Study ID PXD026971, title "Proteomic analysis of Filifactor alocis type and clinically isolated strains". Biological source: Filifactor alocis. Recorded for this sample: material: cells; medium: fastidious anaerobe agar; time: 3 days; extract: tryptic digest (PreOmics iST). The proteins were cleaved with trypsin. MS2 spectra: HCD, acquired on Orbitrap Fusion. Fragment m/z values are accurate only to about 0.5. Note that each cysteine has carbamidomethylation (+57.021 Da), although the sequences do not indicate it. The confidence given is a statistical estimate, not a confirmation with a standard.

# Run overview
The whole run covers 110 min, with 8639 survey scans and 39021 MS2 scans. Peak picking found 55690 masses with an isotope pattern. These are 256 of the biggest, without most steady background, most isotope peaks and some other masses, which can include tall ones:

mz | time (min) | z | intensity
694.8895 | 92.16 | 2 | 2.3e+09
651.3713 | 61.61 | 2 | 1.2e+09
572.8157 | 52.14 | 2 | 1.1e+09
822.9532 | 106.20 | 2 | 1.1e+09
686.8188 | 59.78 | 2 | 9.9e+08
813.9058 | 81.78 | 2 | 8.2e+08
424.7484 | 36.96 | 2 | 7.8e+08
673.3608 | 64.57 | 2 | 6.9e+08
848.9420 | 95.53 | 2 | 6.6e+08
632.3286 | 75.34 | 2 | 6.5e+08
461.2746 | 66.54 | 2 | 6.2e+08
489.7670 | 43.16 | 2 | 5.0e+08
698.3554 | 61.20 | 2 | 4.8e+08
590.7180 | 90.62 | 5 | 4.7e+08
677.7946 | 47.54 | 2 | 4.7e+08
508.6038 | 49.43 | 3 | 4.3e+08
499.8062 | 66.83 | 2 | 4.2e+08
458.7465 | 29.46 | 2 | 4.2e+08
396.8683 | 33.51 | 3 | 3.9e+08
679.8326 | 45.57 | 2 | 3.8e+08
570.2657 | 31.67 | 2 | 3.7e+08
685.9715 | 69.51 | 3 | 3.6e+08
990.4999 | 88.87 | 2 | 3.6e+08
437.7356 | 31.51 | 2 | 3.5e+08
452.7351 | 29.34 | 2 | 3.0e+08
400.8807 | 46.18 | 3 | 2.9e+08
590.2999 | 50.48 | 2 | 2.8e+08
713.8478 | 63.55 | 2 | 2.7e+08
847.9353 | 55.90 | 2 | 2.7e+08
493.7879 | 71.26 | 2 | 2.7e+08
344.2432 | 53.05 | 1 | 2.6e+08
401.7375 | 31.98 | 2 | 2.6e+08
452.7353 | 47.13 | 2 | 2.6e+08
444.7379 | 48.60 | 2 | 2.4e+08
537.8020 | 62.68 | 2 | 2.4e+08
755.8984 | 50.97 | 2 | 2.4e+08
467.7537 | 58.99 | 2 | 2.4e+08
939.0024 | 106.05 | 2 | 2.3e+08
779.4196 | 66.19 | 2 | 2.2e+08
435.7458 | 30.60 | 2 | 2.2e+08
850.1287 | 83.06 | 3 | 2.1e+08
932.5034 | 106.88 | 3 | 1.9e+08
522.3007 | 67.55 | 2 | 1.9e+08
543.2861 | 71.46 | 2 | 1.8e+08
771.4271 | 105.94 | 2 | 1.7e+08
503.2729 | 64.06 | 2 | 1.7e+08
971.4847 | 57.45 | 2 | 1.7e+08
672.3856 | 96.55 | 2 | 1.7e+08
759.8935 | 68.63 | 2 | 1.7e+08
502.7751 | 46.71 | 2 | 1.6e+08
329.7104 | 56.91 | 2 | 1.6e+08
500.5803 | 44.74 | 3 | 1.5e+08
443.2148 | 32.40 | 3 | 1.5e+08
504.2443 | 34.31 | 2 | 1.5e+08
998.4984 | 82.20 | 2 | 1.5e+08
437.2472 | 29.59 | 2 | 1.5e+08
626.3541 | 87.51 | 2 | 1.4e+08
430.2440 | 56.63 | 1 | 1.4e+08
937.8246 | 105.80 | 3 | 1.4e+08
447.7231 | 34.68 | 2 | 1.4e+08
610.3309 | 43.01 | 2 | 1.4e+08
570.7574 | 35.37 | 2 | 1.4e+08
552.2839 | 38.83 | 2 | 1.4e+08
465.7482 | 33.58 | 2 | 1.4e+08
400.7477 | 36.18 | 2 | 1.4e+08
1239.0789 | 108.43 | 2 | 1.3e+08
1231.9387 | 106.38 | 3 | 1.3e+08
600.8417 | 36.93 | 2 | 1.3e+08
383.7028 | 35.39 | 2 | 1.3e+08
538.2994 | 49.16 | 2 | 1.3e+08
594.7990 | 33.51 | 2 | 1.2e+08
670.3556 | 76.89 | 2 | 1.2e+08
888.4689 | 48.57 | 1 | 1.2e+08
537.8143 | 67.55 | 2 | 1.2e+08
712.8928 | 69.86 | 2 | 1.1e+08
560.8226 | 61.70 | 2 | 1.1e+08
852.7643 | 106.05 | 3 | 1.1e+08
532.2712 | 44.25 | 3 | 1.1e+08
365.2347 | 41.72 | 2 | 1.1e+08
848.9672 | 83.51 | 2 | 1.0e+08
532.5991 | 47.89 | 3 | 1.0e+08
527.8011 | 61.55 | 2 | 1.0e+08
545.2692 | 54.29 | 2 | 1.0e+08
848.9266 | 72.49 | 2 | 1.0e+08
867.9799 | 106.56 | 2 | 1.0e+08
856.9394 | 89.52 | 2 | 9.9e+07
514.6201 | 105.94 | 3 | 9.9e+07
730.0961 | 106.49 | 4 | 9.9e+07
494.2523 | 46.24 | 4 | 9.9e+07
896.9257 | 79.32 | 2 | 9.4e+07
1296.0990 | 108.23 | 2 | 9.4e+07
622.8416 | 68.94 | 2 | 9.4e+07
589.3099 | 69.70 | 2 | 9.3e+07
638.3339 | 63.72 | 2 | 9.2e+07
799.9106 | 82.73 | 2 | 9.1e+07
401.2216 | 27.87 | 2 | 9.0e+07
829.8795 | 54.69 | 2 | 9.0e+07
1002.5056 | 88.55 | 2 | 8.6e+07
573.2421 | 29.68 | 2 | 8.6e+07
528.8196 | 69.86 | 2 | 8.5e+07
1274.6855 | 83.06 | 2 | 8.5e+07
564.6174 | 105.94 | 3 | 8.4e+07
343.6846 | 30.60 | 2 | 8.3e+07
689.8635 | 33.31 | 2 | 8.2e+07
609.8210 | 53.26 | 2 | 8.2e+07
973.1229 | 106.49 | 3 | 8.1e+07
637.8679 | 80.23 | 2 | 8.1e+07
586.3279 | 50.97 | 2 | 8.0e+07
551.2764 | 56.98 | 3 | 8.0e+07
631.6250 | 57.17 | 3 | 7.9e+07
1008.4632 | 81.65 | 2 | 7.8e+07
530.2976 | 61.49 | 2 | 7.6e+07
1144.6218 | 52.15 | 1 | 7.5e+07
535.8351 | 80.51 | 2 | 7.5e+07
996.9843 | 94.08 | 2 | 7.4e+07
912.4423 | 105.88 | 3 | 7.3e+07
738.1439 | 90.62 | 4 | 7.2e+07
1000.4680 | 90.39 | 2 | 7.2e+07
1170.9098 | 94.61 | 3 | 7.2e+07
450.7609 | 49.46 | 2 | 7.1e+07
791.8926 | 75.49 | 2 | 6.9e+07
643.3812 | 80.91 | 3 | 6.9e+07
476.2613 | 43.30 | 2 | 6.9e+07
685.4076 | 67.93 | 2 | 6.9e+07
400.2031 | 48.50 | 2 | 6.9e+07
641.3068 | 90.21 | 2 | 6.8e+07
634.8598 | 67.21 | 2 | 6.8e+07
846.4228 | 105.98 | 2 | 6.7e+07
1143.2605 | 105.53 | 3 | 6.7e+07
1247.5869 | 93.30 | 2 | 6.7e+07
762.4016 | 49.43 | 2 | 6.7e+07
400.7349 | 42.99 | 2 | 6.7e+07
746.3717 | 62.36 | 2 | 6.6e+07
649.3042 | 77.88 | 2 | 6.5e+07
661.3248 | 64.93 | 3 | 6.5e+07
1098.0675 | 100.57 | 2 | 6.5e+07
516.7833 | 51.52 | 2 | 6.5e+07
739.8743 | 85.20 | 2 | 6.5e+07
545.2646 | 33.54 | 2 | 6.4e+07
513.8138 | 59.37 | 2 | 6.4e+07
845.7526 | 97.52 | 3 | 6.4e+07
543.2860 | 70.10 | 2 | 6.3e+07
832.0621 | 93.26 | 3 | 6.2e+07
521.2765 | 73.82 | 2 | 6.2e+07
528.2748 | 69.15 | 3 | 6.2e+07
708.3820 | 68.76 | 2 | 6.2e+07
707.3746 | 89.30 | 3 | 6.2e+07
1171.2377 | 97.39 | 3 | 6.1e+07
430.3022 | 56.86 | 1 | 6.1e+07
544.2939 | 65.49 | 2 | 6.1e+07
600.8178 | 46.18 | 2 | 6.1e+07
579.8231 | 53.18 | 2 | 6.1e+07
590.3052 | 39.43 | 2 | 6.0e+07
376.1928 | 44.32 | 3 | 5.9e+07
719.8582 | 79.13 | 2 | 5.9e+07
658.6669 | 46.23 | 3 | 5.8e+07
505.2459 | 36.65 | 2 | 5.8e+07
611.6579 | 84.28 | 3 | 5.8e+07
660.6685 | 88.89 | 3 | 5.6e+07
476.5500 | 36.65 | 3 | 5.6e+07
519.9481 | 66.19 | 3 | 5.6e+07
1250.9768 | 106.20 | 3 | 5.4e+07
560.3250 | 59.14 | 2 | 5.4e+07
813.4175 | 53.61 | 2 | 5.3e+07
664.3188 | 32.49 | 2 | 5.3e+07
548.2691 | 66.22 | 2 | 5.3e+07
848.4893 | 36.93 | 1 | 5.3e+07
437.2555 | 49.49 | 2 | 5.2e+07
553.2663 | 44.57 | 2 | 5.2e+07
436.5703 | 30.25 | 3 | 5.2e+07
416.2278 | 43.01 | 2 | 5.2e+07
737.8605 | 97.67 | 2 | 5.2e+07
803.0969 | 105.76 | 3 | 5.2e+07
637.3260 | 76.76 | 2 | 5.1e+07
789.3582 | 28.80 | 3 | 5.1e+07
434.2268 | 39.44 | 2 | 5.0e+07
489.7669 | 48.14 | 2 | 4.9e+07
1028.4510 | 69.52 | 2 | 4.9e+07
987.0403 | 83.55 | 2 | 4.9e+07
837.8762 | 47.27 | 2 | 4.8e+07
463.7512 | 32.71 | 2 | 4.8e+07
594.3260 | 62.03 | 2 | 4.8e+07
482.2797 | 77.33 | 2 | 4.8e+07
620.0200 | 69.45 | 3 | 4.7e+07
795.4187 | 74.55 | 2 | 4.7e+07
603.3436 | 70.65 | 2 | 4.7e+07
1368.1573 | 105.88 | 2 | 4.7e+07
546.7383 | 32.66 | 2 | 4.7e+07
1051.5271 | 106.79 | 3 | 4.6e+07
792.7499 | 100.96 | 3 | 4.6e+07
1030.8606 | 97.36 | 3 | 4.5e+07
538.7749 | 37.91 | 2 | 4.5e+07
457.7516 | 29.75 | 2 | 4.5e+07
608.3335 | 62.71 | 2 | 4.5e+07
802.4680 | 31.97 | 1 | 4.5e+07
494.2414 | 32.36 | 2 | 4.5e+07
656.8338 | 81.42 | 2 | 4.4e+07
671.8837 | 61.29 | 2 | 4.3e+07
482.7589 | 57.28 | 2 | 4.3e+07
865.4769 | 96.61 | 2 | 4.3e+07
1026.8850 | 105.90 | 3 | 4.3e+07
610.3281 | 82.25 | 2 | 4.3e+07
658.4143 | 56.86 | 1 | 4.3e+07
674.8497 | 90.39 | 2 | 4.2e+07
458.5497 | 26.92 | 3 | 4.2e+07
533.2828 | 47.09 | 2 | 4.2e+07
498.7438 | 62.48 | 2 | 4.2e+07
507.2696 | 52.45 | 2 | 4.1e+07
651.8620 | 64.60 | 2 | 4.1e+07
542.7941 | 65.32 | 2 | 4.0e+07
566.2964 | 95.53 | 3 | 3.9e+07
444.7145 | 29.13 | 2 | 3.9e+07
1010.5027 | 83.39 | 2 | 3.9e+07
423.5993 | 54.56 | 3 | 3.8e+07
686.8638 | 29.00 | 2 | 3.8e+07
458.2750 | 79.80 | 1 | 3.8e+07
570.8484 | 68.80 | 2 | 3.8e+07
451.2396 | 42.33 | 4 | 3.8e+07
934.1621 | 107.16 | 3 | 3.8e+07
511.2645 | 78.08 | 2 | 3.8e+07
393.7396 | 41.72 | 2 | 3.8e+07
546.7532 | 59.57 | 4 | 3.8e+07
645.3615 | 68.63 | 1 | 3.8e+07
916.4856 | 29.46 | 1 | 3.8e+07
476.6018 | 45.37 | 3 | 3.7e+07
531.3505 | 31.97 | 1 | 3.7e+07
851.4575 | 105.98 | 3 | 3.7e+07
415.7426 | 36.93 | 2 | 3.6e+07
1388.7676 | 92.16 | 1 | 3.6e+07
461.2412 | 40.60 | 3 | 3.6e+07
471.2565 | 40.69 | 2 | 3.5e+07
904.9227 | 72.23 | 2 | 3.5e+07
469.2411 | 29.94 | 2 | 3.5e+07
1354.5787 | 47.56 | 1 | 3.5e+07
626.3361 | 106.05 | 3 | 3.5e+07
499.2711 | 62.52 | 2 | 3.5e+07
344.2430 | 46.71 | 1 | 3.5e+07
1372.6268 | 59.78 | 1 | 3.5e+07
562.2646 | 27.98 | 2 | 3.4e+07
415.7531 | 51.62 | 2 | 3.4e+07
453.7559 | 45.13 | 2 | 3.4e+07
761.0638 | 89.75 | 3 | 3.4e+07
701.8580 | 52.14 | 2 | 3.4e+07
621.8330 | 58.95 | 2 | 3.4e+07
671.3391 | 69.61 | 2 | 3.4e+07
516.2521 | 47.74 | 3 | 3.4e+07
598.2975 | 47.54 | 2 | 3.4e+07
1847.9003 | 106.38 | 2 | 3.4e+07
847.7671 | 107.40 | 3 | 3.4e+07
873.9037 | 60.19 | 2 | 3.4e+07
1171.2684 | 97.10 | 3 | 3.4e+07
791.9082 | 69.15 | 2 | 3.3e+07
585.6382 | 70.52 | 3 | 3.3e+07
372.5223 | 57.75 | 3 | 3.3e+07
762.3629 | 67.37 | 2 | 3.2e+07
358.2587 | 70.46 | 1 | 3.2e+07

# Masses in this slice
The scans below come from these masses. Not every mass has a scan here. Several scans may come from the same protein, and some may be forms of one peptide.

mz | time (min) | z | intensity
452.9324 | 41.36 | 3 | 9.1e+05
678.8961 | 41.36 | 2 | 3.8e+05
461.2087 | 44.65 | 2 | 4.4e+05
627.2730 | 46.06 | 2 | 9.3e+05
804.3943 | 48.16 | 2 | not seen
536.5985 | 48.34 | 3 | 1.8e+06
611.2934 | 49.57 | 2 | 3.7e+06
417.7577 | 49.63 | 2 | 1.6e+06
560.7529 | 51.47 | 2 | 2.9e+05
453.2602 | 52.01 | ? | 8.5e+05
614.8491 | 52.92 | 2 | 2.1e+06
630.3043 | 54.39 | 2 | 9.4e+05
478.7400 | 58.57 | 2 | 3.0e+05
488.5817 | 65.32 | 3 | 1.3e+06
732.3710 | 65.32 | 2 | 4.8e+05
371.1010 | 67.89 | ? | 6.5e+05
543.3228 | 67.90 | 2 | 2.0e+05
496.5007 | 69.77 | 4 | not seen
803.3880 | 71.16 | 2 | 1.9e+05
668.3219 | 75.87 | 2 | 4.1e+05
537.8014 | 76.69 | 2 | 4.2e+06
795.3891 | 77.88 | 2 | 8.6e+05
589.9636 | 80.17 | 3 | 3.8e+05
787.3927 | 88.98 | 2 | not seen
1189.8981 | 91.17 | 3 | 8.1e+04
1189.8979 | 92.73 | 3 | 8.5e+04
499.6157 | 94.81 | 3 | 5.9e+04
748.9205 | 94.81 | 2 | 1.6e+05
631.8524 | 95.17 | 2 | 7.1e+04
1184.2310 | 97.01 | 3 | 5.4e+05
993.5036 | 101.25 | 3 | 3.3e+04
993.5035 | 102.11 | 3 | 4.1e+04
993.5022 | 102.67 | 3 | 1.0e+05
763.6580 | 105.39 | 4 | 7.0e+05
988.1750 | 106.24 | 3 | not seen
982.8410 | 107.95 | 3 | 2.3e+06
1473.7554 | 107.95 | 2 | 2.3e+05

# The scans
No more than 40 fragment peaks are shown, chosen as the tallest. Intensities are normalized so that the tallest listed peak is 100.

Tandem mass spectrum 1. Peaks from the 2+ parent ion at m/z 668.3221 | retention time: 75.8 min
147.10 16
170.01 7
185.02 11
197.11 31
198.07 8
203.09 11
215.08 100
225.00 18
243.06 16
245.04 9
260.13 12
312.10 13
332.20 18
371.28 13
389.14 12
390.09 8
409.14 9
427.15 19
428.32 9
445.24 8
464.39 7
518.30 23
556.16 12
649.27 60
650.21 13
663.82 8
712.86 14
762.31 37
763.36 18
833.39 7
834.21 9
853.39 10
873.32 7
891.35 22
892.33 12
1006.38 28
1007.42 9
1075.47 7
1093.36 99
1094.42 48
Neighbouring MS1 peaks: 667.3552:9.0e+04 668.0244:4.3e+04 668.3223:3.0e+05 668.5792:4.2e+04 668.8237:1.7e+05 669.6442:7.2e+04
Best candidate: EISDELMEEIK
How sure: high, 99%
What each peak is: 147.10 [y1]; 215.08 [a2]; 225.00 [b2-H2O]; 243.06 [b2]; 260.13 [y2]; 312.10 [b3-H2O]; 389.14 [y3]; 427.15 [b4-H2O]; 445.24 [b4]; 518.30 [y4]; 556.16 [b5-H2O]; 649.27 [y5]; 650.21 [y5 M+1]; 762.31 [y6]; 763.36 [y6 M+1]; 873.32 [y7-H2O]; 891.35 [y7]; 892.33 [y7 M+1]; 1006.38 [y8]; 1007.42 [y8 M+1]; 1075.47 [y9-H2O]; 1093.36 [y9]; 1094.42 [y9 M+1]

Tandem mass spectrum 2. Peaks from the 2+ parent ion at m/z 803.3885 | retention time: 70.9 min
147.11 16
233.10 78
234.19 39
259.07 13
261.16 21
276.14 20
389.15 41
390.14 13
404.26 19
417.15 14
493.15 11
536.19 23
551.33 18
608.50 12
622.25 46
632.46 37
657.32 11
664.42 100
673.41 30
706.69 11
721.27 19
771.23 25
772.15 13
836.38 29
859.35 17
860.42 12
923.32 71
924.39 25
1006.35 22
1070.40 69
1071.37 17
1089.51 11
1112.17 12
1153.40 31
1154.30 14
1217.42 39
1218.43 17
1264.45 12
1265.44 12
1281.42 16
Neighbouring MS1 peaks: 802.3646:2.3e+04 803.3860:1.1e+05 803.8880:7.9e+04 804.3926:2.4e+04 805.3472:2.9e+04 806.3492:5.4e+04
Best candidate: FIQM(ox)FSDVAM(ox)GISK
How sure: high, 99%
What each peak is: 147.11 [y1]; 233.10 [a2]; 261.16 [b2]; 389.15 [b3]; 390.14 [b3 M+1]; 404.26 [y4]; 536.19 [b4]; 551.33 [y5]; 622.25 [y6]; 664.42 [y12-H2O²⁺]; 673.41 [y12²⁺]; 721.27 [y7]; 836.38 [y8]; 923.32 [y9]; 924.39 [y9 M+1]; 1070.40 [y10]; 1071.37 [y10 M+1]; 1217.42 [y11]; 1218.43 [y11 M+1]

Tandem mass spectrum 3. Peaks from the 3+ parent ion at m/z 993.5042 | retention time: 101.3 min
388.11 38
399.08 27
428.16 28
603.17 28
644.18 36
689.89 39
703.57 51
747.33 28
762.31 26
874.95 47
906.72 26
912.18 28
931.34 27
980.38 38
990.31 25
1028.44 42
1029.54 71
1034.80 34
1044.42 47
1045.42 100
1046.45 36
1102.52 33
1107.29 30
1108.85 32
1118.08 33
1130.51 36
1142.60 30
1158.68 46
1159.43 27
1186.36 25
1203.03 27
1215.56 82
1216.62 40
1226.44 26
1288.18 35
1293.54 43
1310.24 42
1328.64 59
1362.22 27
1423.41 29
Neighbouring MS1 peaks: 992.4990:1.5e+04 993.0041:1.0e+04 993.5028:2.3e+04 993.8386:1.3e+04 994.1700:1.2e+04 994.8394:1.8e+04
Best candidate: SGAVISM(ox)PGMM(ox)DTILNLGLNDETVVGLAK
How sure: low, 40%
Also possible: SGAVISM(ox)PGM(ox)MDTILNLGLNDETVVGLAK (very low, 35%); SGAVISMPGM(ox)M(ox)DTILNLGLNDETVVGLAK (very low, 15%)
The site of the modification is ambiguous.
What each peak is under the best match: 388.11 [y4]; 428.16 [b5]; 644.18 [b7-H2O]; 931.34 [y9]; 1028.44 [y10-NH3]; 1045.42 [y10]; 1046.45 [y10 M+1]; 1159.43 [y22²⁺]; 1215.56 [y12]; 1216.62 [y12 M+1]; 1328.64 [y13]; 1423.41 [b14]

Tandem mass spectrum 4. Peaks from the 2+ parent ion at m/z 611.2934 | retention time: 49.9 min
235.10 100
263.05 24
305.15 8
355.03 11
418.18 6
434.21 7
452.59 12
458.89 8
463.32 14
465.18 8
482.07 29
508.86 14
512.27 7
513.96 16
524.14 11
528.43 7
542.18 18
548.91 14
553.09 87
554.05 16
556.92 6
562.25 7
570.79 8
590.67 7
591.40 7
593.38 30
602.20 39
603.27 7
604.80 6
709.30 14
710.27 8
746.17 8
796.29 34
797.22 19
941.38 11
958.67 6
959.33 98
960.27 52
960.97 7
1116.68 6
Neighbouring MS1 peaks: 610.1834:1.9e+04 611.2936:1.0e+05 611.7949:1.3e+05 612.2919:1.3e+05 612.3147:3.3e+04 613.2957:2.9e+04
Best candidate: YVYSFQEGTK
How sure: high, 99%
What each peak is: 235.10 [a2]; 263.05 [b2]; 305.15 [y3]; 355.03 [y6²⁺]; 434.21 [y4]; 562.25 [y5]; 602.20 [p-H2O²⁺]; 709.30 [y6]; 710.27 [y6 M+1]; 796.29 [y7]; 797.22 [y7 M+1]; 941.38 [y8-H2O]; 959.33 [y8]; 960.27 [y8 M+1]

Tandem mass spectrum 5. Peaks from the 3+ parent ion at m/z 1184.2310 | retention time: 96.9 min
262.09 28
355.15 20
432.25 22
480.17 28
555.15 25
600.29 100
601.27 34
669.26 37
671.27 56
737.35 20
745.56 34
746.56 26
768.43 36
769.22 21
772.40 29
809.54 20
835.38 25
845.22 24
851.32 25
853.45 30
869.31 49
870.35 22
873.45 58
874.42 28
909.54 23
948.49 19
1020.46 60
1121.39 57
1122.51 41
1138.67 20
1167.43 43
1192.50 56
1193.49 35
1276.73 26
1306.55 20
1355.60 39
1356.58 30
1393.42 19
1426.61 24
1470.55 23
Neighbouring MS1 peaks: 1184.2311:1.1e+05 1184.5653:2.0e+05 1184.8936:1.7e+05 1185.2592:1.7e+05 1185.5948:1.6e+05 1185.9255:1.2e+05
Best candidate: NLNGIAHDLGTAVNVQSMVFGNMGNDSGTGVAFSR
How sure: fairly high, 90%
What each peak is: 262.09 [y2]; 480.17 [y4]; 737.35 [y7]; 745.56 [b15²⁺]; 809.54 [b16²⁺]; 835.38 [b8]; 909.54 [b18-H2O²⁺]; 948.49 [b9]; 1167.43 [y12]; 1192.50 [b23²⁺]; 1276.73 [b13]

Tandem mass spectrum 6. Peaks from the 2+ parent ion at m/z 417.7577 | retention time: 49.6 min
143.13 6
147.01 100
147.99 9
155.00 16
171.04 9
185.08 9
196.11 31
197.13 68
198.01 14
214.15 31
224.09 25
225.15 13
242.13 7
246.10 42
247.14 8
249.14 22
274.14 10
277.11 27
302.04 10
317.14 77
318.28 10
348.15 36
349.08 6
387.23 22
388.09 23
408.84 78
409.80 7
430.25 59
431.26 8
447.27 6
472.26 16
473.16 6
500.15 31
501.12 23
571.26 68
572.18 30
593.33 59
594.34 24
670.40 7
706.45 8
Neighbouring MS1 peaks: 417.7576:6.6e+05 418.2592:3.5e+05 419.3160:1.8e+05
Best candidate: QLYLAVK
How sure: high, 99%
What each peak is: 147.01 [y1]; 214.15 [a2]; 224.09 [b2-H2O]; 242.13 [b2]; 246.10 [y2]; 317.14 [y3]; 387.23 [b3-H2O]; 388.09 [b3-NH3]; 408.84 [p-H2O²⁺]; 430.25 [y4]; 431.26 [y4 M+1]; 571.26 [b5-H2O]; 572.18 [b5-H2O M+1]; 593.33 [y5]; 594.34 [y5 M+1]; 670.40 [b6-H2O]; 706.45 [y6]

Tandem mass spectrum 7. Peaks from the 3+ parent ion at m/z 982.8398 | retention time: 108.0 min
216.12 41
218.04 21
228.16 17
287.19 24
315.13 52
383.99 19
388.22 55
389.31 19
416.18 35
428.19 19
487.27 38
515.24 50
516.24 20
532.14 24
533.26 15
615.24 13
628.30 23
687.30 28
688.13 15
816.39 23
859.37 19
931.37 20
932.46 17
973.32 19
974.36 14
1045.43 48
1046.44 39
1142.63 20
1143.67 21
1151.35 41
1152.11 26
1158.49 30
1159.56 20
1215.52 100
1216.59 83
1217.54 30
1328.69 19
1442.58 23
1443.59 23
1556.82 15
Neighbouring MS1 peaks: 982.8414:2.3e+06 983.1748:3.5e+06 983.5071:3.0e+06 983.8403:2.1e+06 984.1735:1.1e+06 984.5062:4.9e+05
Best candidate: SGAVISMPGMMDTILNLGLNDETVVGLAK
How sure: high, 99%
What each peak is: 216.12 [b3]; 218.04 [y2]; 315.13 [b4]; 388.22 [y4]; 389.31 [y4 M+1]; 428.19 [b5]; 487.27 [y5]; 515.24 [b6]; 516.24 [b6 M+1]; 628.30 [b7-H2O]; 687.30 [y7]; 688.13 [y7 M+1]; 816.39 [y8]; 931.37 [y9 or b10]; 1045.43 [y10]; 1046.44 [y10 M+1]; 1151.35 [y22²⁺]; 1158.49 [y11]; 1159.56 [y11 M+1]; 1215.52 [y12]; 1328.69 [y13]; 1442.58 [y14]; 1443.59 [y14 M+1]

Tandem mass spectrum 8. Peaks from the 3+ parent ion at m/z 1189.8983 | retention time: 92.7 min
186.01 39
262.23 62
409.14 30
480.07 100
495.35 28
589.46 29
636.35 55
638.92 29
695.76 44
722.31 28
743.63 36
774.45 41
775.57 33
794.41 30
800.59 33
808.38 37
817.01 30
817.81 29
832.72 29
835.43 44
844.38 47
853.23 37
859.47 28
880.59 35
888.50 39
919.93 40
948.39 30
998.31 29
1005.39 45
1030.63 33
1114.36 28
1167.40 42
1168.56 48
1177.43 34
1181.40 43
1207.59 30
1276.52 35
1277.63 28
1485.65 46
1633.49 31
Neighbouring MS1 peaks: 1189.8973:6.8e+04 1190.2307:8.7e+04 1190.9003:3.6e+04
Best candidate: NLNGIAHDLGTAVNVQSMVFGNM(ox)GNDSGTGVAFSR with an M+1 precursor
How sure: fairly high, 85%
What each peak is: 262.23 [y2]; 409.14 [y3]; 480.07 [y4]; 589.46 [b12²⁺]; 636.35 [y6]; 638.92 [b13²⁺]; 695.76 [b14²⁺]; 794.41 [y8]; 817.01 [y16²⁺]; 835.43 [b8]; 853.23 [b17²⁺]; 948.39 [b9]; 1005.39 [b10]; 1167.40 [y12]; 1177.43 [b12]; 1276.52 [b13]; 1277.63 [b13 M+1]; 1485.65 [y15]

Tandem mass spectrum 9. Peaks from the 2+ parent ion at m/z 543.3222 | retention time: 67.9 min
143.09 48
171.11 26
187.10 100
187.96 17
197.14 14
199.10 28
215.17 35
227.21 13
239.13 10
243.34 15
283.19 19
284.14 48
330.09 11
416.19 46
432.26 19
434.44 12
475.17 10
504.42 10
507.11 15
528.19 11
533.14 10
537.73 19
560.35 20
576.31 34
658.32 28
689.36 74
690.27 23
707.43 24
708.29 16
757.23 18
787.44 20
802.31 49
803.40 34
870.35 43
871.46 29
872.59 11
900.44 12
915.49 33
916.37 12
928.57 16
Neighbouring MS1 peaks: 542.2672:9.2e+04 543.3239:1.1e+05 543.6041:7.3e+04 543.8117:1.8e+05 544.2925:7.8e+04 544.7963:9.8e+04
Best candidate: GILLLCPATK
How sure: fairly high, 85%
What each peak is: 143.09 [a2]; 171.11 [b2]; 284.14 [b3]; 416.19 [y4]; 576.31 [y5]; 689.36 [y6]; 690.27 [y6 M+1]; 802.31 [y7]; 915.49 [y8]; 916.37 [y8 M+1]

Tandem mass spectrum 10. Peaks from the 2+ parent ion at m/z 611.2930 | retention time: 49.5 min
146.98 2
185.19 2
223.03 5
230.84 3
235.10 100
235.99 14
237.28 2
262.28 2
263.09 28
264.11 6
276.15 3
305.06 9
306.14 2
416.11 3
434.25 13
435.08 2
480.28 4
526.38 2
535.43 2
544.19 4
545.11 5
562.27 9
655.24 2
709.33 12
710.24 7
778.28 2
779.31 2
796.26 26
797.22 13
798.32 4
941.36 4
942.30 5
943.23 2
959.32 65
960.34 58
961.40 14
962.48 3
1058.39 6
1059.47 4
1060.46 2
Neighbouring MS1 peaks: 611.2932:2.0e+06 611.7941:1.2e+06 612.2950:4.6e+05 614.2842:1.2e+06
Same precursor as scan 4 and at about the same time. Shared peaks include that scan's b2, y3, y4, y5, y6, y7 and y8.
Best candidate: YVYSFQEGTK
How sure: high, 99%
What each peak is: 146.98 [y1]; 235.10 [a2]; 263.09 [b2]; 305.06 [y3]; 416.11 [y4-H2O]; 434.25 [y4]; 435.08 [y4 M+1]; 480.28 [y8²⁺]; 544.19 [y5-H2O]; 545.11 [y5-NH3]; 562.27 [y5]; 709.33 [y6]; 710.24 [y6 M+1]; 778.28 [y7-H2O]; 779.31 [y7-NH3]; 796.26 [y7]; 797.22 [y7 M+1]; 941.36 [y8-H2O]; 942.30 [y8-NH3]; 943.23 [y8-NH3 M+1]; 959.32 [y8]

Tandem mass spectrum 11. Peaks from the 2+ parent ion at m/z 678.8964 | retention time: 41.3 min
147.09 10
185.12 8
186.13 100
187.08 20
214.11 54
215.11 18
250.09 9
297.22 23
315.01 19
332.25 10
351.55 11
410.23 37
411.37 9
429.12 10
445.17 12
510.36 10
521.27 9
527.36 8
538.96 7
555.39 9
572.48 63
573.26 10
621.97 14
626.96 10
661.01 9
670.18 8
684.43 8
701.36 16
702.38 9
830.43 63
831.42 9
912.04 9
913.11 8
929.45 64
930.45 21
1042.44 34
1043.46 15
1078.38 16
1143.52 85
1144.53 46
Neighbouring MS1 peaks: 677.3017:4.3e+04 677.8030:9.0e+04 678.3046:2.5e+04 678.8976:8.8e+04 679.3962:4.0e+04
Best candidate: NVTLVEQQLGKK
How sure: high, 99%
What each peak is: 147.09 [y1]; 186.13 [a2]; 214.11 [b2]; 297.22 [b3-H2O]; 315.01 [b3]; 332.25 [y3]; 410.23 [b4-H2O]; 411.37 [b4-H2O M+1]; 445.17 [y4]; 510.36 [b5-NH3]; 527.36 [b5]; 555.39 [y5-H2O]; 572.48 [y10²⁺]; 621.97 [y11²⁺]; 684.43 [y6-NH3]; 701.36 [y6]; 702.38 [y6 M+1]; 830.43 [y7]; 831.42 [y7 M+1]; 929.45 [y8]; 930.45 [y8 M+1]; 1042.44 [y9]; 1043.46 [y9 M+1]; 1143.52 [y10]; 1144.53 [y10 M+1]

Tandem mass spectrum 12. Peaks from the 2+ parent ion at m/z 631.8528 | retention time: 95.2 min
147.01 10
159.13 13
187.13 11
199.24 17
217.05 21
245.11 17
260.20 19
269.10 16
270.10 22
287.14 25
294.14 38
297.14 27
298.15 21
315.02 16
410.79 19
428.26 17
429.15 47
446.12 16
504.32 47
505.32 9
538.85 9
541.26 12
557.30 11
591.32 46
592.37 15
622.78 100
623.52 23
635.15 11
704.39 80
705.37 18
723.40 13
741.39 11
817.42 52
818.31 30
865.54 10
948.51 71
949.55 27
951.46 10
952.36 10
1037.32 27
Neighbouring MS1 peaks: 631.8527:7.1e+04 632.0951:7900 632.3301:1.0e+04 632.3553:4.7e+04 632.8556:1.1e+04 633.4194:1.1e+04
Best candidate: QWMILSPIFK
How sure: high, 99%
What each peak is: 147.01 [y1]; 159.13 [Imm-W]; 287.14 [a2]; 294.14 [y2]; 297.14 [b2-H2O]; 315.02 [b2]; 428.26 [b3-H2O]; 429.15 [b3-NH3]; 446.12 [b3]; 504.32 [y4]; 505.32 [y4 M+1]; 541.26 [b4-H2O]; 591.32 [y5]; 592.37 [y5 M+1]; 622.78 [p-H2O²⁺]; 704.39 [y6]; 705.37 [y6 M+1]; 741.39 [b6-H2O]; 817.42 [y7]; 818.31 [y7 M+1]; 948.51 [y8]; 949.55 [y8 M+1]; 951.46 [b8-H2O]

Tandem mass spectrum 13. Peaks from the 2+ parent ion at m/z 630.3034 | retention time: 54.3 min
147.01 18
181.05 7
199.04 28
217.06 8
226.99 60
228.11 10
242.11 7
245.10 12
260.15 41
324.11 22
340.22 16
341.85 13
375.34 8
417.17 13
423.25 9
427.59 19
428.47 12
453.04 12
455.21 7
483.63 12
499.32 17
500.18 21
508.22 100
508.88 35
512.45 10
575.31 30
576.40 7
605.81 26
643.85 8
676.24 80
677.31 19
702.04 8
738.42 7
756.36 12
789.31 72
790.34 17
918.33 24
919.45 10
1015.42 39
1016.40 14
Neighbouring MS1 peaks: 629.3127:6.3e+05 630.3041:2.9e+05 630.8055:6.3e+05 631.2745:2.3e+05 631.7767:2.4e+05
Best candidate: EDPELTAEDLK
How sure: high, 99%
What each peak is: 147.01 [y1]; 217.06 [a2]; 226.99 [b2-H2O]; 242.11 [y2-H2O]; 245.10 [b2]; 260.15 [y2]; 324.11 [b3-H2O]; 453.04 [b4-H2O]; 499.32 [y9-H2O²⁺]; 508.22 [y9²⁺]; 575.31 [y5]; 576.40 [y5 M+1]; 676.24 [y6]; 677.31 [y6 M+1]; 738.42 [b7-H2O]; 756.36 [b7]; 789.31 [y7]; 790.34 [y7 M+1]; 918.33 [y8]; 919.45 [y8 M+1]; 1015.42 [y9]; 1016.40 [y9 M+1]

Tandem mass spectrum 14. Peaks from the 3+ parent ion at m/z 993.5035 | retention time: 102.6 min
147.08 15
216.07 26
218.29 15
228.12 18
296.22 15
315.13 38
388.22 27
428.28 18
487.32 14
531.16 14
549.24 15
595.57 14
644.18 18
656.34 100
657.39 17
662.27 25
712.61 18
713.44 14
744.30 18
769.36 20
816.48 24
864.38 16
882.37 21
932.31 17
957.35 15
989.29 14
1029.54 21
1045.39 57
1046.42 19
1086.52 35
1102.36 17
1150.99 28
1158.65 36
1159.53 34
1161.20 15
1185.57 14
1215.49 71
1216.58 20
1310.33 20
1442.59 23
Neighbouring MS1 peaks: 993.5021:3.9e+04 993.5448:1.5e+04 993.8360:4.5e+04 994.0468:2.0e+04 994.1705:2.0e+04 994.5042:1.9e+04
Compared with scan 7, the neutral mass is about 31.99 Da heavier. Shared peaks include that scan's y2, y4, y5, y8, y10, y11, y12 and y14.
Best candidate: SGAVISM(ox)PGMM(ox)DTILNLGLNDETVVGLAK
How sure: low, 50%
Also possible: SGAVISM(ox)PGM(ox)MDTILNLGLNDETVVGLAK (low, 45%)
The site of the modification is ambiguous.
What each peak is under the best match: 147.08 [y1]; 216.07 [b3]; 218.29 [y2]; 315.13 [b4]; 388.22 [y4]; 428.28 [b5]; 487.32 [y5]; 644.18 [b7-H2O]; 662.27 [b7]; 712.61 [b14²⁺]; 769.36 [b15²⁺ or y15-H2O²⁺]; 816.48 [y8]; 882.37 [b17²⁺]; 1045.39 [y10]; 1046.42 [y10 M+1]; 1158.65 [y11]; 1215.49 [y12]; 1216.58 [y12 M+1]; 1310.33 [b13]; 1442.59 [y14]

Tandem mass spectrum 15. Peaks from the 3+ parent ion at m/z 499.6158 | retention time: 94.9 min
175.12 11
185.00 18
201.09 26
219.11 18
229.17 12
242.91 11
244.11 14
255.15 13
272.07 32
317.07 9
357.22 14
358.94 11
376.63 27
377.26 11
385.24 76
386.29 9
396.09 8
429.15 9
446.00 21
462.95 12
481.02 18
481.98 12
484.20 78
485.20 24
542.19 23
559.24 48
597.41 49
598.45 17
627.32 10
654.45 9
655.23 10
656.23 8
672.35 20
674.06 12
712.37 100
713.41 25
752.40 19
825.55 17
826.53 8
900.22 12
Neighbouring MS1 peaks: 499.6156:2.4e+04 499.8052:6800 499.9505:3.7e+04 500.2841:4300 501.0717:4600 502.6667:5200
Best candidate: ISDNELIDIVLPR
How sure: high, 99%
What each peak is: 175.12 [y1]; 201.09 [b2]; 255.15 [y2-NH3]; 272.07 [y2]; 385.24 [y3]; 386.29 [y3 M+1]; 484.20 [y4]; 485.20 [y4 M+1]; 542.19 [b5-NH3]; 559.24 [b5]; 597.41 [y5]; 598.45 [y5 M+1]; 672.35 [b6]; 712.37 [y6]; 713.41 [y6 M+1]; 825.55 [y7]; 826.53 [y7 M+1]

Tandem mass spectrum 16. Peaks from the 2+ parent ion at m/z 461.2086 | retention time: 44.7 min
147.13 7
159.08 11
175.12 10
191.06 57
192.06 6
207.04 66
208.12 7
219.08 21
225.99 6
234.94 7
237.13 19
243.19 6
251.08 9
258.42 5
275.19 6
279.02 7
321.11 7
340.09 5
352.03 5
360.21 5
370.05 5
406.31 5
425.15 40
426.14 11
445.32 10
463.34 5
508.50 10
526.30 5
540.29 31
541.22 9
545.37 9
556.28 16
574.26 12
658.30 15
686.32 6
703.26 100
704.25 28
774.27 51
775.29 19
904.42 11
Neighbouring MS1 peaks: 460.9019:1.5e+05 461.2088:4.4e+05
Best candidate: FAYDSYR
How sure: fairly high, 90%
What each peak is: 175.12 [y1]; 191.06 [a2]; 219.08 [b2]; 321.11 [y2-NH3]; 352.03 [y5²⁺]; 425.15 [y3]; 426.14 [y3 M+1]; 540.29 [y4]; 541.22 [y4 M+1]; 686.32 [y5-NH3]; 703.26 [y5]; 704.25 [y5 M+1]; 774.27 [y6]; 775.29 [y6 M+1]

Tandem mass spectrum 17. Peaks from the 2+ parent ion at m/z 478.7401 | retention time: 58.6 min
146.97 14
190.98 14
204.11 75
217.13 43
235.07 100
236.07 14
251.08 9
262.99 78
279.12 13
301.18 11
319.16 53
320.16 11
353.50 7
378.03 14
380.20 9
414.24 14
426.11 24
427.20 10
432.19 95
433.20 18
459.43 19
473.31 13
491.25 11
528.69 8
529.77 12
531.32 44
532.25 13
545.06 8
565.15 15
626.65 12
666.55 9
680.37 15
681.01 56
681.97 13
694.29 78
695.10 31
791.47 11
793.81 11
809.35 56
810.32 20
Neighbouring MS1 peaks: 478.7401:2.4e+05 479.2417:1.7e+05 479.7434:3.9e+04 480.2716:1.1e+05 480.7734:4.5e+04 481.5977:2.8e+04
Best candidate: FDYVLDGK
How sure: high, 99%
What each peak is: 146.97 [y1]; 204.11 [y2]; 235.07 [a2]; 262.99 [b2]; 301.18 [y3-H2O]; 319.16 [y3]; 426.11 [b3]; 432.19 [y4]; 433.20 [y4 M+1]; 531.32 [y5]; 532.25 [y5 M+1]; 694.29 [y6]; 695.10 [y6 M+1]; 809.35 [y7]

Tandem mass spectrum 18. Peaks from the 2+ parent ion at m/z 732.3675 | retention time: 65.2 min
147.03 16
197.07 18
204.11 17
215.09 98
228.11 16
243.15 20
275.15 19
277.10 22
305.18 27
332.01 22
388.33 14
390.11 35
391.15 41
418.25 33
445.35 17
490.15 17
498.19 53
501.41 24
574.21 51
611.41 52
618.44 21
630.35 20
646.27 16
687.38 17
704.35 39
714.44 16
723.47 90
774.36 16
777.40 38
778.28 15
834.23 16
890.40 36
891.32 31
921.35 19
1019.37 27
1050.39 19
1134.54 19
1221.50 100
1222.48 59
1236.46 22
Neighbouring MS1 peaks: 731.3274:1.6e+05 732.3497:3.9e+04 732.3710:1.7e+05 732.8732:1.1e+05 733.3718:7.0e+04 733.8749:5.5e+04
Relative to scan 1, the neutral mass is about 128.09 Da heavier. The peaks in common include that scan's b2, b4 and y1. Moved by the same mass: scan 1's y2 to 388.33 (y3 here), y4 to 646.27 (y5 here), y5 to 777.40 (y6 here), y6 to 890.40 (y7 here), y7 to 1019.37 (y8 here).
Best candidate: EISDELMEEIKK
How sure: high, 99%
What each peak is: 147.03 [y1]; 215.09 [a2]; 243.15 [b2]; 275.15 [y2]; 388.33 [y3]; 445.35 [b4]; 501.41 [y8-H2O²⁺]; 574.21 [b5]; 611.41 [y10²⁺]; 646.27 [y5]; 687.38 [b6]; 723.47 [p-H2O²⁺]; 777.40 [y6]; 778.28 [y6 M+1]; 890.40 [y7]; 1019.37 [y8]; 1134.54 [y9]; 1221.50 [y10]; 1222.48 [y10 M+1]

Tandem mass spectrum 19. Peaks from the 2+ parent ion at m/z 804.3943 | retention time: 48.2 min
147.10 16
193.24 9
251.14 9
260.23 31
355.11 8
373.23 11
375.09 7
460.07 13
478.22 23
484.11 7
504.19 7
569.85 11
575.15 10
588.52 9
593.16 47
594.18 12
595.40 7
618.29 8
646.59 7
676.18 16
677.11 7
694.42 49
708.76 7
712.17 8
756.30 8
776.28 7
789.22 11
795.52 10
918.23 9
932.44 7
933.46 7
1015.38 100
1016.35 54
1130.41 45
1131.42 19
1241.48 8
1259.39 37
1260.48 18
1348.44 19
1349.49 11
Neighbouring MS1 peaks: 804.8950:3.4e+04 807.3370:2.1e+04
Relative to scan 13, this peptide measures about 348.18 Da heavier. The peaks in common include scan 13's y1, y2, y6, y7, y8 and y9. Shifted by that mass: that scan's b2 to 593.16 (b5 here).
Best candidate: GYKEDPELTAEDLK
How sure: high, 99%
What each peak is: 147.10 [y1]; 260.23 [y2]; 375.09 [y3]; 460.07 [b4-H2O]; 478.22 [b4]; 504.19 [y4]; 575.15 [y5 or b5-H2O]; 593.16 [b5]; 594.18 [b5 M+1]; 676.18 [y6]; 677.11 [y6 M+1]; 694.42 [y12²⁺]; 776.28 [y13²⁺]; 789.22 [y7]; 795.52 [p-H2O²⁺]; 918.23 [y8]; 932.44 [b8]; 1015.38 [y9]; 1016.35 [y9 M+1]; 1130.41 [y10]; 1131.42 [y10 M+1]; 1241.48 [y11-H2O]; 1259.39 [y11]; 1260.48 [y11 M+1]; 1348.44 [b12]; 1349.49 [b12 M+1]

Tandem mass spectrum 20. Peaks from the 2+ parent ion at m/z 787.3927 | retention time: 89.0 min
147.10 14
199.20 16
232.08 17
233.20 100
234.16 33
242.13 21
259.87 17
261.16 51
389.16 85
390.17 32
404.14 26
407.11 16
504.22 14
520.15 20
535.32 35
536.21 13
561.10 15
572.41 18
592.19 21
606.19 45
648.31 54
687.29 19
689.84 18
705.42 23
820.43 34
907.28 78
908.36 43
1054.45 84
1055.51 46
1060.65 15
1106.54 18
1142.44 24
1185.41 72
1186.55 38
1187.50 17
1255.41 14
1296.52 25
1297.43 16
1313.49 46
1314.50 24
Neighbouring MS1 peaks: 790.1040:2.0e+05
Compared with scan 2, the neutral mass is about 31.99 Da lighter. The peaks in common include scan 2's b2, b3, y1 and y4. Shifted by that mass: scan 2's y11 to 1185.41.
Best candidate: FIQMFSDVAMGISK
How sure: high, 99%
What each peak is: 147.10 [y1]; 233.20 [a2]; 261.16 [b2]; 389.16 [b3]; 404.14 [y4]; 520.15 [b4]; 535.32 [y5]; 536.21 [y5 M+1]; 606.19 [y6]; 687.29 [y7-H2O]; 705.42 [y7]; 820.43 [y8]; 907.28 [y9]; 908.36 [y9 M+1]; 1054.45 [y10]; 1055.51 [y10 M+1]; 1142.44 [a10]; 1185.41 [y11]; 1186.55 [y11 M+1]; 1296.52 [y12-NH3]; 1297.43 [y12-NH3 M+1]; 1313.49 [y12]; 1314.50 [y12 M+1]

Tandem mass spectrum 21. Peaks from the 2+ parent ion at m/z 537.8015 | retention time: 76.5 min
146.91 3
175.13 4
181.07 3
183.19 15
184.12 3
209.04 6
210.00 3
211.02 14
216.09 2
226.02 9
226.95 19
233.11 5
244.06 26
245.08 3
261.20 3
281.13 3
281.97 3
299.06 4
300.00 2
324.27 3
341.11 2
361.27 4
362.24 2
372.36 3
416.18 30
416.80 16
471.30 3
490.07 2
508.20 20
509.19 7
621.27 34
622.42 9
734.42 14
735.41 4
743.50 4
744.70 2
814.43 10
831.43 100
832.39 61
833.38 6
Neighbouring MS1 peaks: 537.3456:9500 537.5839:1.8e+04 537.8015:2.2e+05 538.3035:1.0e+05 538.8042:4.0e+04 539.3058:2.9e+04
Best candidate: DQPLLFSVR
How sure: high, 99%
What each peak is: 175.13 [y1]; 216.09 [a2]; 226.02 [b2-H2O]; 226.95 [b2-NH3]; 244.06 [b2]; 324.27 [b3-NH3]; 341.11 [b3]; 361.27 [y3]; 416.18 [y7²⁺]; 508.20 [y4]; 509.19 [y4 M+1]; 621.27 [y5]; 622.42 [y5 M+1]; 734.42 [y6]; 735.41 [y6 M+1]; 814.43 [y7-NH3]; 831.43 [y7]; 832.39 [y7 M+1]

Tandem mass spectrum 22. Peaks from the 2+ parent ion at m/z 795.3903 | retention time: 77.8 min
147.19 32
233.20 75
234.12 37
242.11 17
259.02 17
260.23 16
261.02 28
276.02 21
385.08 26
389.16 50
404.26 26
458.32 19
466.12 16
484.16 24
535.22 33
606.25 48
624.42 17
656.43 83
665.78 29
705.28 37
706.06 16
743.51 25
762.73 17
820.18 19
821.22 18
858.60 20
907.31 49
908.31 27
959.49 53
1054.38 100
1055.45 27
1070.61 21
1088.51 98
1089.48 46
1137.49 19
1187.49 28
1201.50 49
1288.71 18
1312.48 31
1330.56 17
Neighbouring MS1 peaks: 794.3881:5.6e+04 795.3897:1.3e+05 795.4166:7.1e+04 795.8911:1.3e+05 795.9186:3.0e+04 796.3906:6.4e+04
Against scan 2, this peptide measures about 16.00 Da lighter. Shared peaks include scan 2's b2, b3, y1 and y4. Shifted by that mass: scan 2's y5 to 535.22, y6 to 606.25, y7 to 705.28, y9 to 907.31, y10 to 1054.38.
Best candidate: FIQM(ox)FSDVAMGISK
How sure: high, 99%
What each peak is: 147.19 [y1]; 233.20 [a2]; 234.12 [y2]; 261.02 [b2]; 389.16 [b3]; 404.26 [y4]; 535.22 [y5]; 606.25 [y6]; 656.43 [y12-H2O²⁺]; 665.78 [y12²⁺]; 705.28 [y7]; 907.31 [y9]; 908.31 [y9 M+1]; 1054.38 [y10]; 1055.45 [b9]; 1201.50 [y11]; 1312.48 [y12-NH3]

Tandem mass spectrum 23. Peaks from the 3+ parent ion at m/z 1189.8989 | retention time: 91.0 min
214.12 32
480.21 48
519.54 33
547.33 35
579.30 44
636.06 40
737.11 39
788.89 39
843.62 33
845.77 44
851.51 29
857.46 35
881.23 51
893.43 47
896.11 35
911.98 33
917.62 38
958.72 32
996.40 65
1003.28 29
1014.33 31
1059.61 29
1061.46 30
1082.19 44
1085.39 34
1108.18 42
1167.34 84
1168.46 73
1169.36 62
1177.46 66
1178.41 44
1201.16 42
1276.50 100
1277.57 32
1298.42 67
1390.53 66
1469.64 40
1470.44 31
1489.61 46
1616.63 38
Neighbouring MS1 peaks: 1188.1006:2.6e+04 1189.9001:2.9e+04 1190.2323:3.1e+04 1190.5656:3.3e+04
Best candidate: NLNGIAHDLGTAVNVQSM(ox)VFGNMGNDSGTGVAFSR with an M+1 precursor
How sure: fairly high, 85%
What each peak is: 480.21 [y4]; 579.30 [y5]; 636.06 [y6]; 737.11 [y7]; 881.23 [y9]; 996.40 [y10]; 1167.34 [y12]; 1168.46 [y12 M+1]; 1177.46 [b12]; 1178.41 [b12 M+1]; 1276.50 [b13]; 1277.57 [b13 M+1]; 1298.42 [y13]; 1390.53 [b14]; 1469.64 [y15]; 1470.44 [y15 M+1]; 1489.61 [b15]; 1616.63 [y16]

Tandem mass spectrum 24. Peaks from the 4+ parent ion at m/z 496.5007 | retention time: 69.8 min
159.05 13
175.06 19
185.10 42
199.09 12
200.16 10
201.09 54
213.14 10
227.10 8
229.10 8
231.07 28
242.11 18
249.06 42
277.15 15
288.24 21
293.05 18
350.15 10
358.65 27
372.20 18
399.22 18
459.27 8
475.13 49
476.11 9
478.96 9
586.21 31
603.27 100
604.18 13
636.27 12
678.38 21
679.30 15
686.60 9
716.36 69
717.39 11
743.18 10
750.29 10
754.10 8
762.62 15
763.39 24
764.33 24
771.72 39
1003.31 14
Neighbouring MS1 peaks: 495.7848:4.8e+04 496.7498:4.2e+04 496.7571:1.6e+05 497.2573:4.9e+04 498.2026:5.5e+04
Best candidate: VIDIWGSHAFLTDENHK with an M+1 precursor
How sure: medium, 75%
What each peak is: 159.05 [Imm-W]; 185.10 [a2]; 213.14 [b2]; 372.20 [y6²⁺]; 678.38 [y12²⁺]; 743.18 [y6]; 771.72 [y13²⁺]; 1003.31 [y8]

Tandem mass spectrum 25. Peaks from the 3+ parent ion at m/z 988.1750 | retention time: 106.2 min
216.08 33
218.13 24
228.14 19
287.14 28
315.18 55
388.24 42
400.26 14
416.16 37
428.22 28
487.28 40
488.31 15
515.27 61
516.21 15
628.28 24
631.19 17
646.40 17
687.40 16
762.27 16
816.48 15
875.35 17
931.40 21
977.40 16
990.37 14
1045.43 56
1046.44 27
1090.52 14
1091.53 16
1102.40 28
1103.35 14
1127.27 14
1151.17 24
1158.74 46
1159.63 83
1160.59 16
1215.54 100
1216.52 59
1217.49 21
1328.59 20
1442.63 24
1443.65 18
Compared with scan 7, the neutral mass is about 16.01 Da heavier. Shared peaks include that scan's y5, y7, y8, y10, y11, y12, y13 and y14.
Best candidate: SGAVISMPGMM(ox)DTILNLGLNDETVVGLAK
How sure: low, 50%
Also possible: SGAVISMPGM(ox)MDTILNLGLNDETVVGLAK (low, 45%)
The site of the modification is ambiguous.
What each peak is under the best match: 216.08 [b3]; 218.13 [y2]; 287.14 [a4]; 315.18 [b4]; 388.24 [y4]; 400.26 [a5]; 428.22 [b5]; 487.28 [y5]; 488.31 [y5 M+1]; 515.27 [b6]; 516.21 [b6 M+1]; 628.28 [b7-H2O]; 646.40 [b7]; 687.40 [y7]; 816.48 [y8]; 931.40 [b10 or y9]; 1045.43 [y10]; 1046.44 [y10 M+1]; 1158.74 [y11]; 1215.54 [y12]; 1216.52 [y12 M+1]; 1328.59 [y13]; 1442.63 [y14]; 1443.65 [y14 M+1]

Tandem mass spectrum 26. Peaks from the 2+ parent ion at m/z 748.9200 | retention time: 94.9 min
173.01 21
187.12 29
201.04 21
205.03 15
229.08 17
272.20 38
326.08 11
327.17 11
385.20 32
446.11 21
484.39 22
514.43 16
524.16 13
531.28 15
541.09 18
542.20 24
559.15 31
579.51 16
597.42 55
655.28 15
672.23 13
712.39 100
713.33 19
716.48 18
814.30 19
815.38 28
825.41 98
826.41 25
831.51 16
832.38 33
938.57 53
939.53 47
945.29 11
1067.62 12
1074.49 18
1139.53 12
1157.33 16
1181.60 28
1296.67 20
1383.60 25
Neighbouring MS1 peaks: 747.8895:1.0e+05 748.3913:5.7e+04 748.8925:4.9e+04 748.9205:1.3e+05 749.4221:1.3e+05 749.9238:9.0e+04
Same neutral mass as scan 15, at another charge and at about the same time. Recurring here: scan 15's b5, b6, y2, y3, y4, y5, y6 and y7.
Best candidate: ISDNELIDIVLPR
How sure: high, 99%
What each peak is: 173.01 [a2]; 201.04 [b2]; 272.20 [y2]; 385.20 [y3]; 484.39 [y4]; 531.28 [a5]; 541.09 [b5-H2O]; 542.20 [b5-NH3]; 559.15 [b5]; 597.42 [y5]; 655.28 [b6-NH3]; 672.23 [b6]; 712.39 [y6]; 713.33 [y6 M+1]; 825.41 [y7]; 826.41 [y7 M+1]; 938.57 [y8]; 1067.62 [y9]; 1181.60 [y10]; 1296.67 [y11]; 1383.60 [y12]

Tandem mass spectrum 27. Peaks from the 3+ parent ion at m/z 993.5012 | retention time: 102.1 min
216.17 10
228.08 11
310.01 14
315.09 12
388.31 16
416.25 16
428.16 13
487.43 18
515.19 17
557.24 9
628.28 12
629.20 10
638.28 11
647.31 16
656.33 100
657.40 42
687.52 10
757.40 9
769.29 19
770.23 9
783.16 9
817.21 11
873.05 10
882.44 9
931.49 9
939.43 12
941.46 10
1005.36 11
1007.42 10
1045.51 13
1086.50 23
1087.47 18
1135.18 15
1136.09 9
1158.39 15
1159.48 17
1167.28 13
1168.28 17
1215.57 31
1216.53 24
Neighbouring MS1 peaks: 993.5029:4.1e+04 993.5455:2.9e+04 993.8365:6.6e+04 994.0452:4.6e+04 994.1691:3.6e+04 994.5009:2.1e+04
Compared with scan 7, the neutral mass is about 31.98 Da heavier. Recurring here: scan 7's b3, b4, b5, b6, y4, y7, y10 and y12. Shifted by that mass, divided by the ion's charge: scan 7's y22²⁺ to 1167.28.
Best candidate: SGAVISMPGM(ox)M(ox)DTILNLGLNDETVVGLAK
How sure: fairly high, 85%
What each peak is: 216.17 [b3]; 315.09 [b4]; 388.31 [y4]; 428.16 [b5]; 515.19 [b6]; 628.28 [b7-H2O]; 687.52 [y7]; 769.29 [b15²⁺ or y15-H2O²⁺]; 882.44 [b17²⁺]; 931.49 [y9]; 1007.42 [y19-H2O²⁺]; 1045.51 [y10]; 1167.28 [y22²⁺]; 1215.57 [y12]; 1216.53 [y12 M+1]

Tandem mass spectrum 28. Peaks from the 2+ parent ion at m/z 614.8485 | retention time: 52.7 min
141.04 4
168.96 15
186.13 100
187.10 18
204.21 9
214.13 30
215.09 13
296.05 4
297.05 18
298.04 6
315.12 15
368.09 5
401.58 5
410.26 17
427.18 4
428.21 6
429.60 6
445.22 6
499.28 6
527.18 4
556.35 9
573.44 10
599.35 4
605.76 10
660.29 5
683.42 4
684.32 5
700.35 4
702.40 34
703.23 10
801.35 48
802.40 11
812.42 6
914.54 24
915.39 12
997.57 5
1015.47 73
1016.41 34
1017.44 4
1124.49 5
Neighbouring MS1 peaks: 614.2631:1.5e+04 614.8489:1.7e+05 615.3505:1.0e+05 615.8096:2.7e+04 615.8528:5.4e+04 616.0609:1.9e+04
Compared with scan 11, this peptide measures about 128.10 Da lighter. The peaks in common include scan 11's b2, b3 and b5. Shifted by that mass: that scan's y3 to 204.21 (y2 here), y6 to 573.44 (y5 here), y7 to 702.40 (y6 here), y8 to 801.35 (y7 here), y9 to 914.54 (y8 here).
Best candidate: NVTLVEQQLGK
How sure: high, 99%
What each peak is: 186.13 [a2]; 204.21 [y2]; 214.13 [b2]; 297.05 [b3-H2O]; 315.12 [b3]; 401.58 [y7²⁺]; 410.26 [b4-H2O]; 427.18 [y4-H2O]; 445.22 [y4]; 527.18 [b5]; 556.35 [y5-NH3]; 573.44 [y5]; 605.76 [p-H2O²⁺]; 684.32 [y6-H2O]; 702.40 [y6]; 703.23 [y6 M+1]; 801.35 [y7]; 802.40 [y7 M+1]; 914.54 [y8]; 915.39 [y8 M+1]; 1015.47 [y9]; 1016.41 [y9 M+1]

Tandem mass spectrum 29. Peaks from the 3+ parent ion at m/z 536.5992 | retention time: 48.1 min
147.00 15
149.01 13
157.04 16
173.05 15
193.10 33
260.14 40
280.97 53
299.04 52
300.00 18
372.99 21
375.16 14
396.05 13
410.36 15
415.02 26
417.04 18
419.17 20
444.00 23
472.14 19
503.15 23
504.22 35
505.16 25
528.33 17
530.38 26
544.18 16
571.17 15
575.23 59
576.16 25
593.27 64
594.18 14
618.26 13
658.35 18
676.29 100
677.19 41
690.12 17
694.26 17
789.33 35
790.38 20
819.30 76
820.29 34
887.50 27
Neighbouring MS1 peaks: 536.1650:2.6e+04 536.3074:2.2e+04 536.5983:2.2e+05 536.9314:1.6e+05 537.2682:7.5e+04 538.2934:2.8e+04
The same neutral mass as scan 19, at another charge and at about the same time. Shared peaks include that scan's b5, y1, y2, y3, y4, y6, y7 and y12²⁺.
Best candidate: GYKEDPELTAEDLK
How sure: high, 99%
What each peak is: 147.00 [y1]; 193.10 [a2]; 260.14 [y2]; 375.16 [y3]; 410.36 [b7²⁺]; 504.22 [y4]; 544.18 [b10-NH3²⁺ or b10-H2O²⁺]; 575.23 [y5]; 593.27 [b5]; 594.18 [b5 M+1]; 658.35 [y6-H2O]; 676.29 [y6]; 677.19 [y6 M+1]; 690.12 [b6]; 694.26 [y12²⁺]; 789.33 [y7]; 790.38 [y7 M+1]; 819.30 [b7]; 820.29 [b7 M+1]

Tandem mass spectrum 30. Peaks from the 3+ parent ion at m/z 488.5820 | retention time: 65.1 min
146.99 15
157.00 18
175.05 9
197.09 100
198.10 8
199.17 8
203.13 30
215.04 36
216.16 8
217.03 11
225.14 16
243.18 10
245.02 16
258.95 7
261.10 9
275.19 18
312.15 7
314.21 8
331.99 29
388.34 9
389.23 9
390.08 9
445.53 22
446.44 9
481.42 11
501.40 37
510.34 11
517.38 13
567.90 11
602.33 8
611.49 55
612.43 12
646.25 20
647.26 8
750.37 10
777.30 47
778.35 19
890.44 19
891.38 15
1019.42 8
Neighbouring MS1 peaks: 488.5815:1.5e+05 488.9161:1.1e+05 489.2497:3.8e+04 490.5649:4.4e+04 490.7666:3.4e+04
Same neutral mass as scan 18, at another charge and at about the same time. Recurring here: scan 18's y1, y2, y3, y5, y6, y7, y8 and y10²⁺.
Best candidate: EISDELMEEIKK
How sure: high, 99%
What each peak is: 146.99 [y1]; 215.04 [a2]; 225.14 [b2-H2O]; 243.18 [b2]; 258.95 [y4²⁺]; 275.19 [y2]; 312.15 [b3-H2O]; 388.34 [y3]; 389.23 [y6²⁺]; 445.53 [y7²⁺ or y11³⁺]; 501.40 [y8-H2O²⁺]; 510.34 [y8²⁺]; 517.38 [y4]; 567.90 [y9²⁺]; 602.33 [y10-H2O²⁺]; 611.49 [y10²⁺]; 646.25 [y5]; 647.26 [y5 M+1]; 777.30 [y6]; 778.35 [y6 M+1]; 890.44 [y7]; 1019.42 [y8]

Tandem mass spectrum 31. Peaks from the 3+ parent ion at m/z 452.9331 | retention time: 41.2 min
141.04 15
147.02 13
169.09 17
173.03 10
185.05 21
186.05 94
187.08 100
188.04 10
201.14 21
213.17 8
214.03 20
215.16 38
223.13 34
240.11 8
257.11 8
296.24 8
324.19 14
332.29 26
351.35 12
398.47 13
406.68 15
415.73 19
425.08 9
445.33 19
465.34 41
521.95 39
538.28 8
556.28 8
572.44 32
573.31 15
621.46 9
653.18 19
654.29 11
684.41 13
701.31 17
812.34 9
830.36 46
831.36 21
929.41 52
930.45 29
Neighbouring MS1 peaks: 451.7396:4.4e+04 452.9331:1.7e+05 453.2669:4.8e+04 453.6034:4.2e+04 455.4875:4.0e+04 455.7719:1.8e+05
Same neutral mass as scan 11, in a different charge state and at about the same time. Recurring here: that scan's b2, y1, y3, y4, y6, y7, y8 and y10²⁺.
Best candidate: NVTLVEQQLGKK
How sure: high, 99%
What each peak is: 147.02 [y1]; 186.05 [a2]; 214.03 [b2]; 223.13 [y4²⁺]; 257.11 [y2-H2O]; 332.29 [y3]; 351.35 [y6²⁺]; 406.68 [y7-H2O²⁺]; 415.73 [y7²⁺]; 445.33 [y4]; 465.34 [y8²⁺]; 521.95 [y9²⁺]; 556.28 [y5-NH3]; 572.44 [y10²⁺]; 573.31 [y5]; 701.31 [y6]; 830.36 [y7]; 831.36 [y7 M+1]; 929.41 [y8]; 930.45 [y8 M+1]

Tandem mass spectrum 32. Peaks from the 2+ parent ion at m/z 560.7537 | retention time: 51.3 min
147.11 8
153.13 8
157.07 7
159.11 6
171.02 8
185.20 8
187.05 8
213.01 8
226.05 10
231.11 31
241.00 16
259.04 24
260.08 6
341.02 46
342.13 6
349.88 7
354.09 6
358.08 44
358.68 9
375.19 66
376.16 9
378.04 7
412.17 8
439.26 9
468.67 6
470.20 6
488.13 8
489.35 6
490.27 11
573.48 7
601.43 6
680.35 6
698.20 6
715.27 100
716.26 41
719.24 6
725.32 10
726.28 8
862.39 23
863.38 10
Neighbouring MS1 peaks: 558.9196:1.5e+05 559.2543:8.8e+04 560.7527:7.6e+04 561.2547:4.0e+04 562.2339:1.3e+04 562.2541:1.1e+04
Best candidate: EEFPQDPMK
How sure: high, 99%
What each peak is: 147.11 [y1]; 231.11 [a2]; 241.00 [b2-H2O]; 259.04 [b2]; 358.08 [y6²⁺]; 375.19 [y3]; 376.16 [y3 M+1]; 378.04 [a3]; 490.27 [y4]; 715.27 [y6]; 716.26 [y6 M+1]; 862.39 [y7]; 863.38 [y7 M+1]

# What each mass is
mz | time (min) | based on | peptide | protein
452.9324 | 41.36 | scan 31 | NVTLVEQQLGKK | ppdK
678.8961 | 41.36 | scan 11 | NVTLVEQQLGKK | ppdK
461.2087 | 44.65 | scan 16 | FAYDSYR | ppdK
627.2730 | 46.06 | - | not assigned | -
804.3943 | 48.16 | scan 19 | GYKEDPELTAEDLK | ppdK
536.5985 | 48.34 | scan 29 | GYKEDPELTAEDLK | ppdK
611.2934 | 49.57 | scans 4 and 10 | YVYSFQEGTK | ppdK
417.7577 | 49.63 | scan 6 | QLYLAVK | ppdK
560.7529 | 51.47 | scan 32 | EEFPQDPMK | ppdK
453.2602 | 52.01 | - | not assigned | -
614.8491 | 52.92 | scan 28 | NVTLVEQQLGK | ppdK
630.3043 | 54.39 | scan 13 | EDPELTAEDLK | ppdK
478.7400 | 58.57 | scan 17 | FDYVLDGK | ppdK
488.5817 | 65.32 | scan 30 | EISDELMEEIKK | ppdK
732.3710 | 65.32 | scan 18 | EISDELMEEIKK | ppdK
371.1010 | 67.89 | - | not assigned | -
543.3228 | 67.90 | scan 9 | GILLLCPATK | Uncharacterized protein (D6GPJ5)
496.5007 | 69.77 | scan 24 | VIDIWGSHAFLTDENHK with an M+1 precursor (uncertain) | Uncharacterized protein (D6GPJ5), if the peptide is right
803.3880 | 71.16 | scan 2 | FIQM(ox)FSDVAM(ox)GISK | ppdK
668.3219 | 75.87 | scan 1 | EISDELMEEIK | ppdK
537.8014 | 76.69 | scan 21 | DQPLLFSVR | ppdK
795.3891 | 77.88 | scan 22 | FIQM(ox)FSDVAMGISK | ppdK
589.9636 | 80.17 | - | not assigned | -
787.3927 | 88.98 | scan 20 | FIQMFSDVAMGISK | ppdK
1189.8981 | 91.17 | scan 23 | NLNGIAHDLGTAVNVQSM(ox)VFGNMGNDSGTGVAFSR with an M+1 precursor | ppdK
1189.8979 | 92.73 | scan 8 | NLNGIAHDLGTAVNVQSMVFGNM(ox)GNDSGTGVAFSR with an M+1 precursor | ppdK
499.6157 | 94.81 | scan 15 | ISDNELIDIVLPR | Uncharacterized protein (D6GPJ5)
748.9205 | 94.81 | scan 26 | ISDNELIDIVLPR | Uncharacterized protein (D6GPJ5)
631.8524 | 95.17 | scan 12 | QWMILSPIFK | Uncharacterized protein (D6GPJ5)
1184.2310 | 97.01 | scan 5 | NLNGIAHDLGTAVNVQSMVFGNMGNDSGTGVAFSR | ppdK
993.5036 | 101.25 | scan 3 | SGAVISM(ox)PGMM(ox)DTILNLGLNDETVVGLAK (site uncertain) | ppdK
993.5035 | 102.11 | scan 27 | SGAVISMPGM(ox)M(ox)DTILNLGLNDETVVGLAK | ppdK
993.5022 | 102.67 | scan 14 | SGAVISM(ox)PGMM(ox)DTILNLGLNDETVVGLAK (site uncertain) | ppdK
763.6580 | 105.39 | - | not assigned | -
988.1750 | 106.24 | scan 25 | SGAVISMPGMM(ox)DTILNLGLNDETVVGLAK (site uncertain) | ppdK
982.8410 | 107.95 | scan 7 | SGAVISMPGMMDTILNLGLNDETVVGLAK | ppdK
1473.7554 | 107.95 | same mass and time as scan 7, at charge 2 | SGAVISMPGMMDTILNLGLNDETVVGLAK | ppdK

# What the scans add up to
- Scans 1, 2, 3, 4, 5, 6, 7, 8, 10, 11, 13, 14, 16, 17, 18, 19, 20, 21, 22, 23, 25, 27, 28, 29, 30, 31 and 32: 15 peptides of Pyruvate, phosphate dikinase (ppdK, D6GPQ7). These scans cover residues 4-13, 56-79, 84-121, 128-134, 136-149, 152-159, 164-177, 193-208 and 224-258 of its 873 residues.
- Scans 9, 12, 15 and 26: 3 peptides of Uncharacterized protein (HMPREF0389_00616, D6GPJ5). These scans cover residues 90-99, 276-285 and 298-310 of its 342 residues. Scan 24 may belong here too.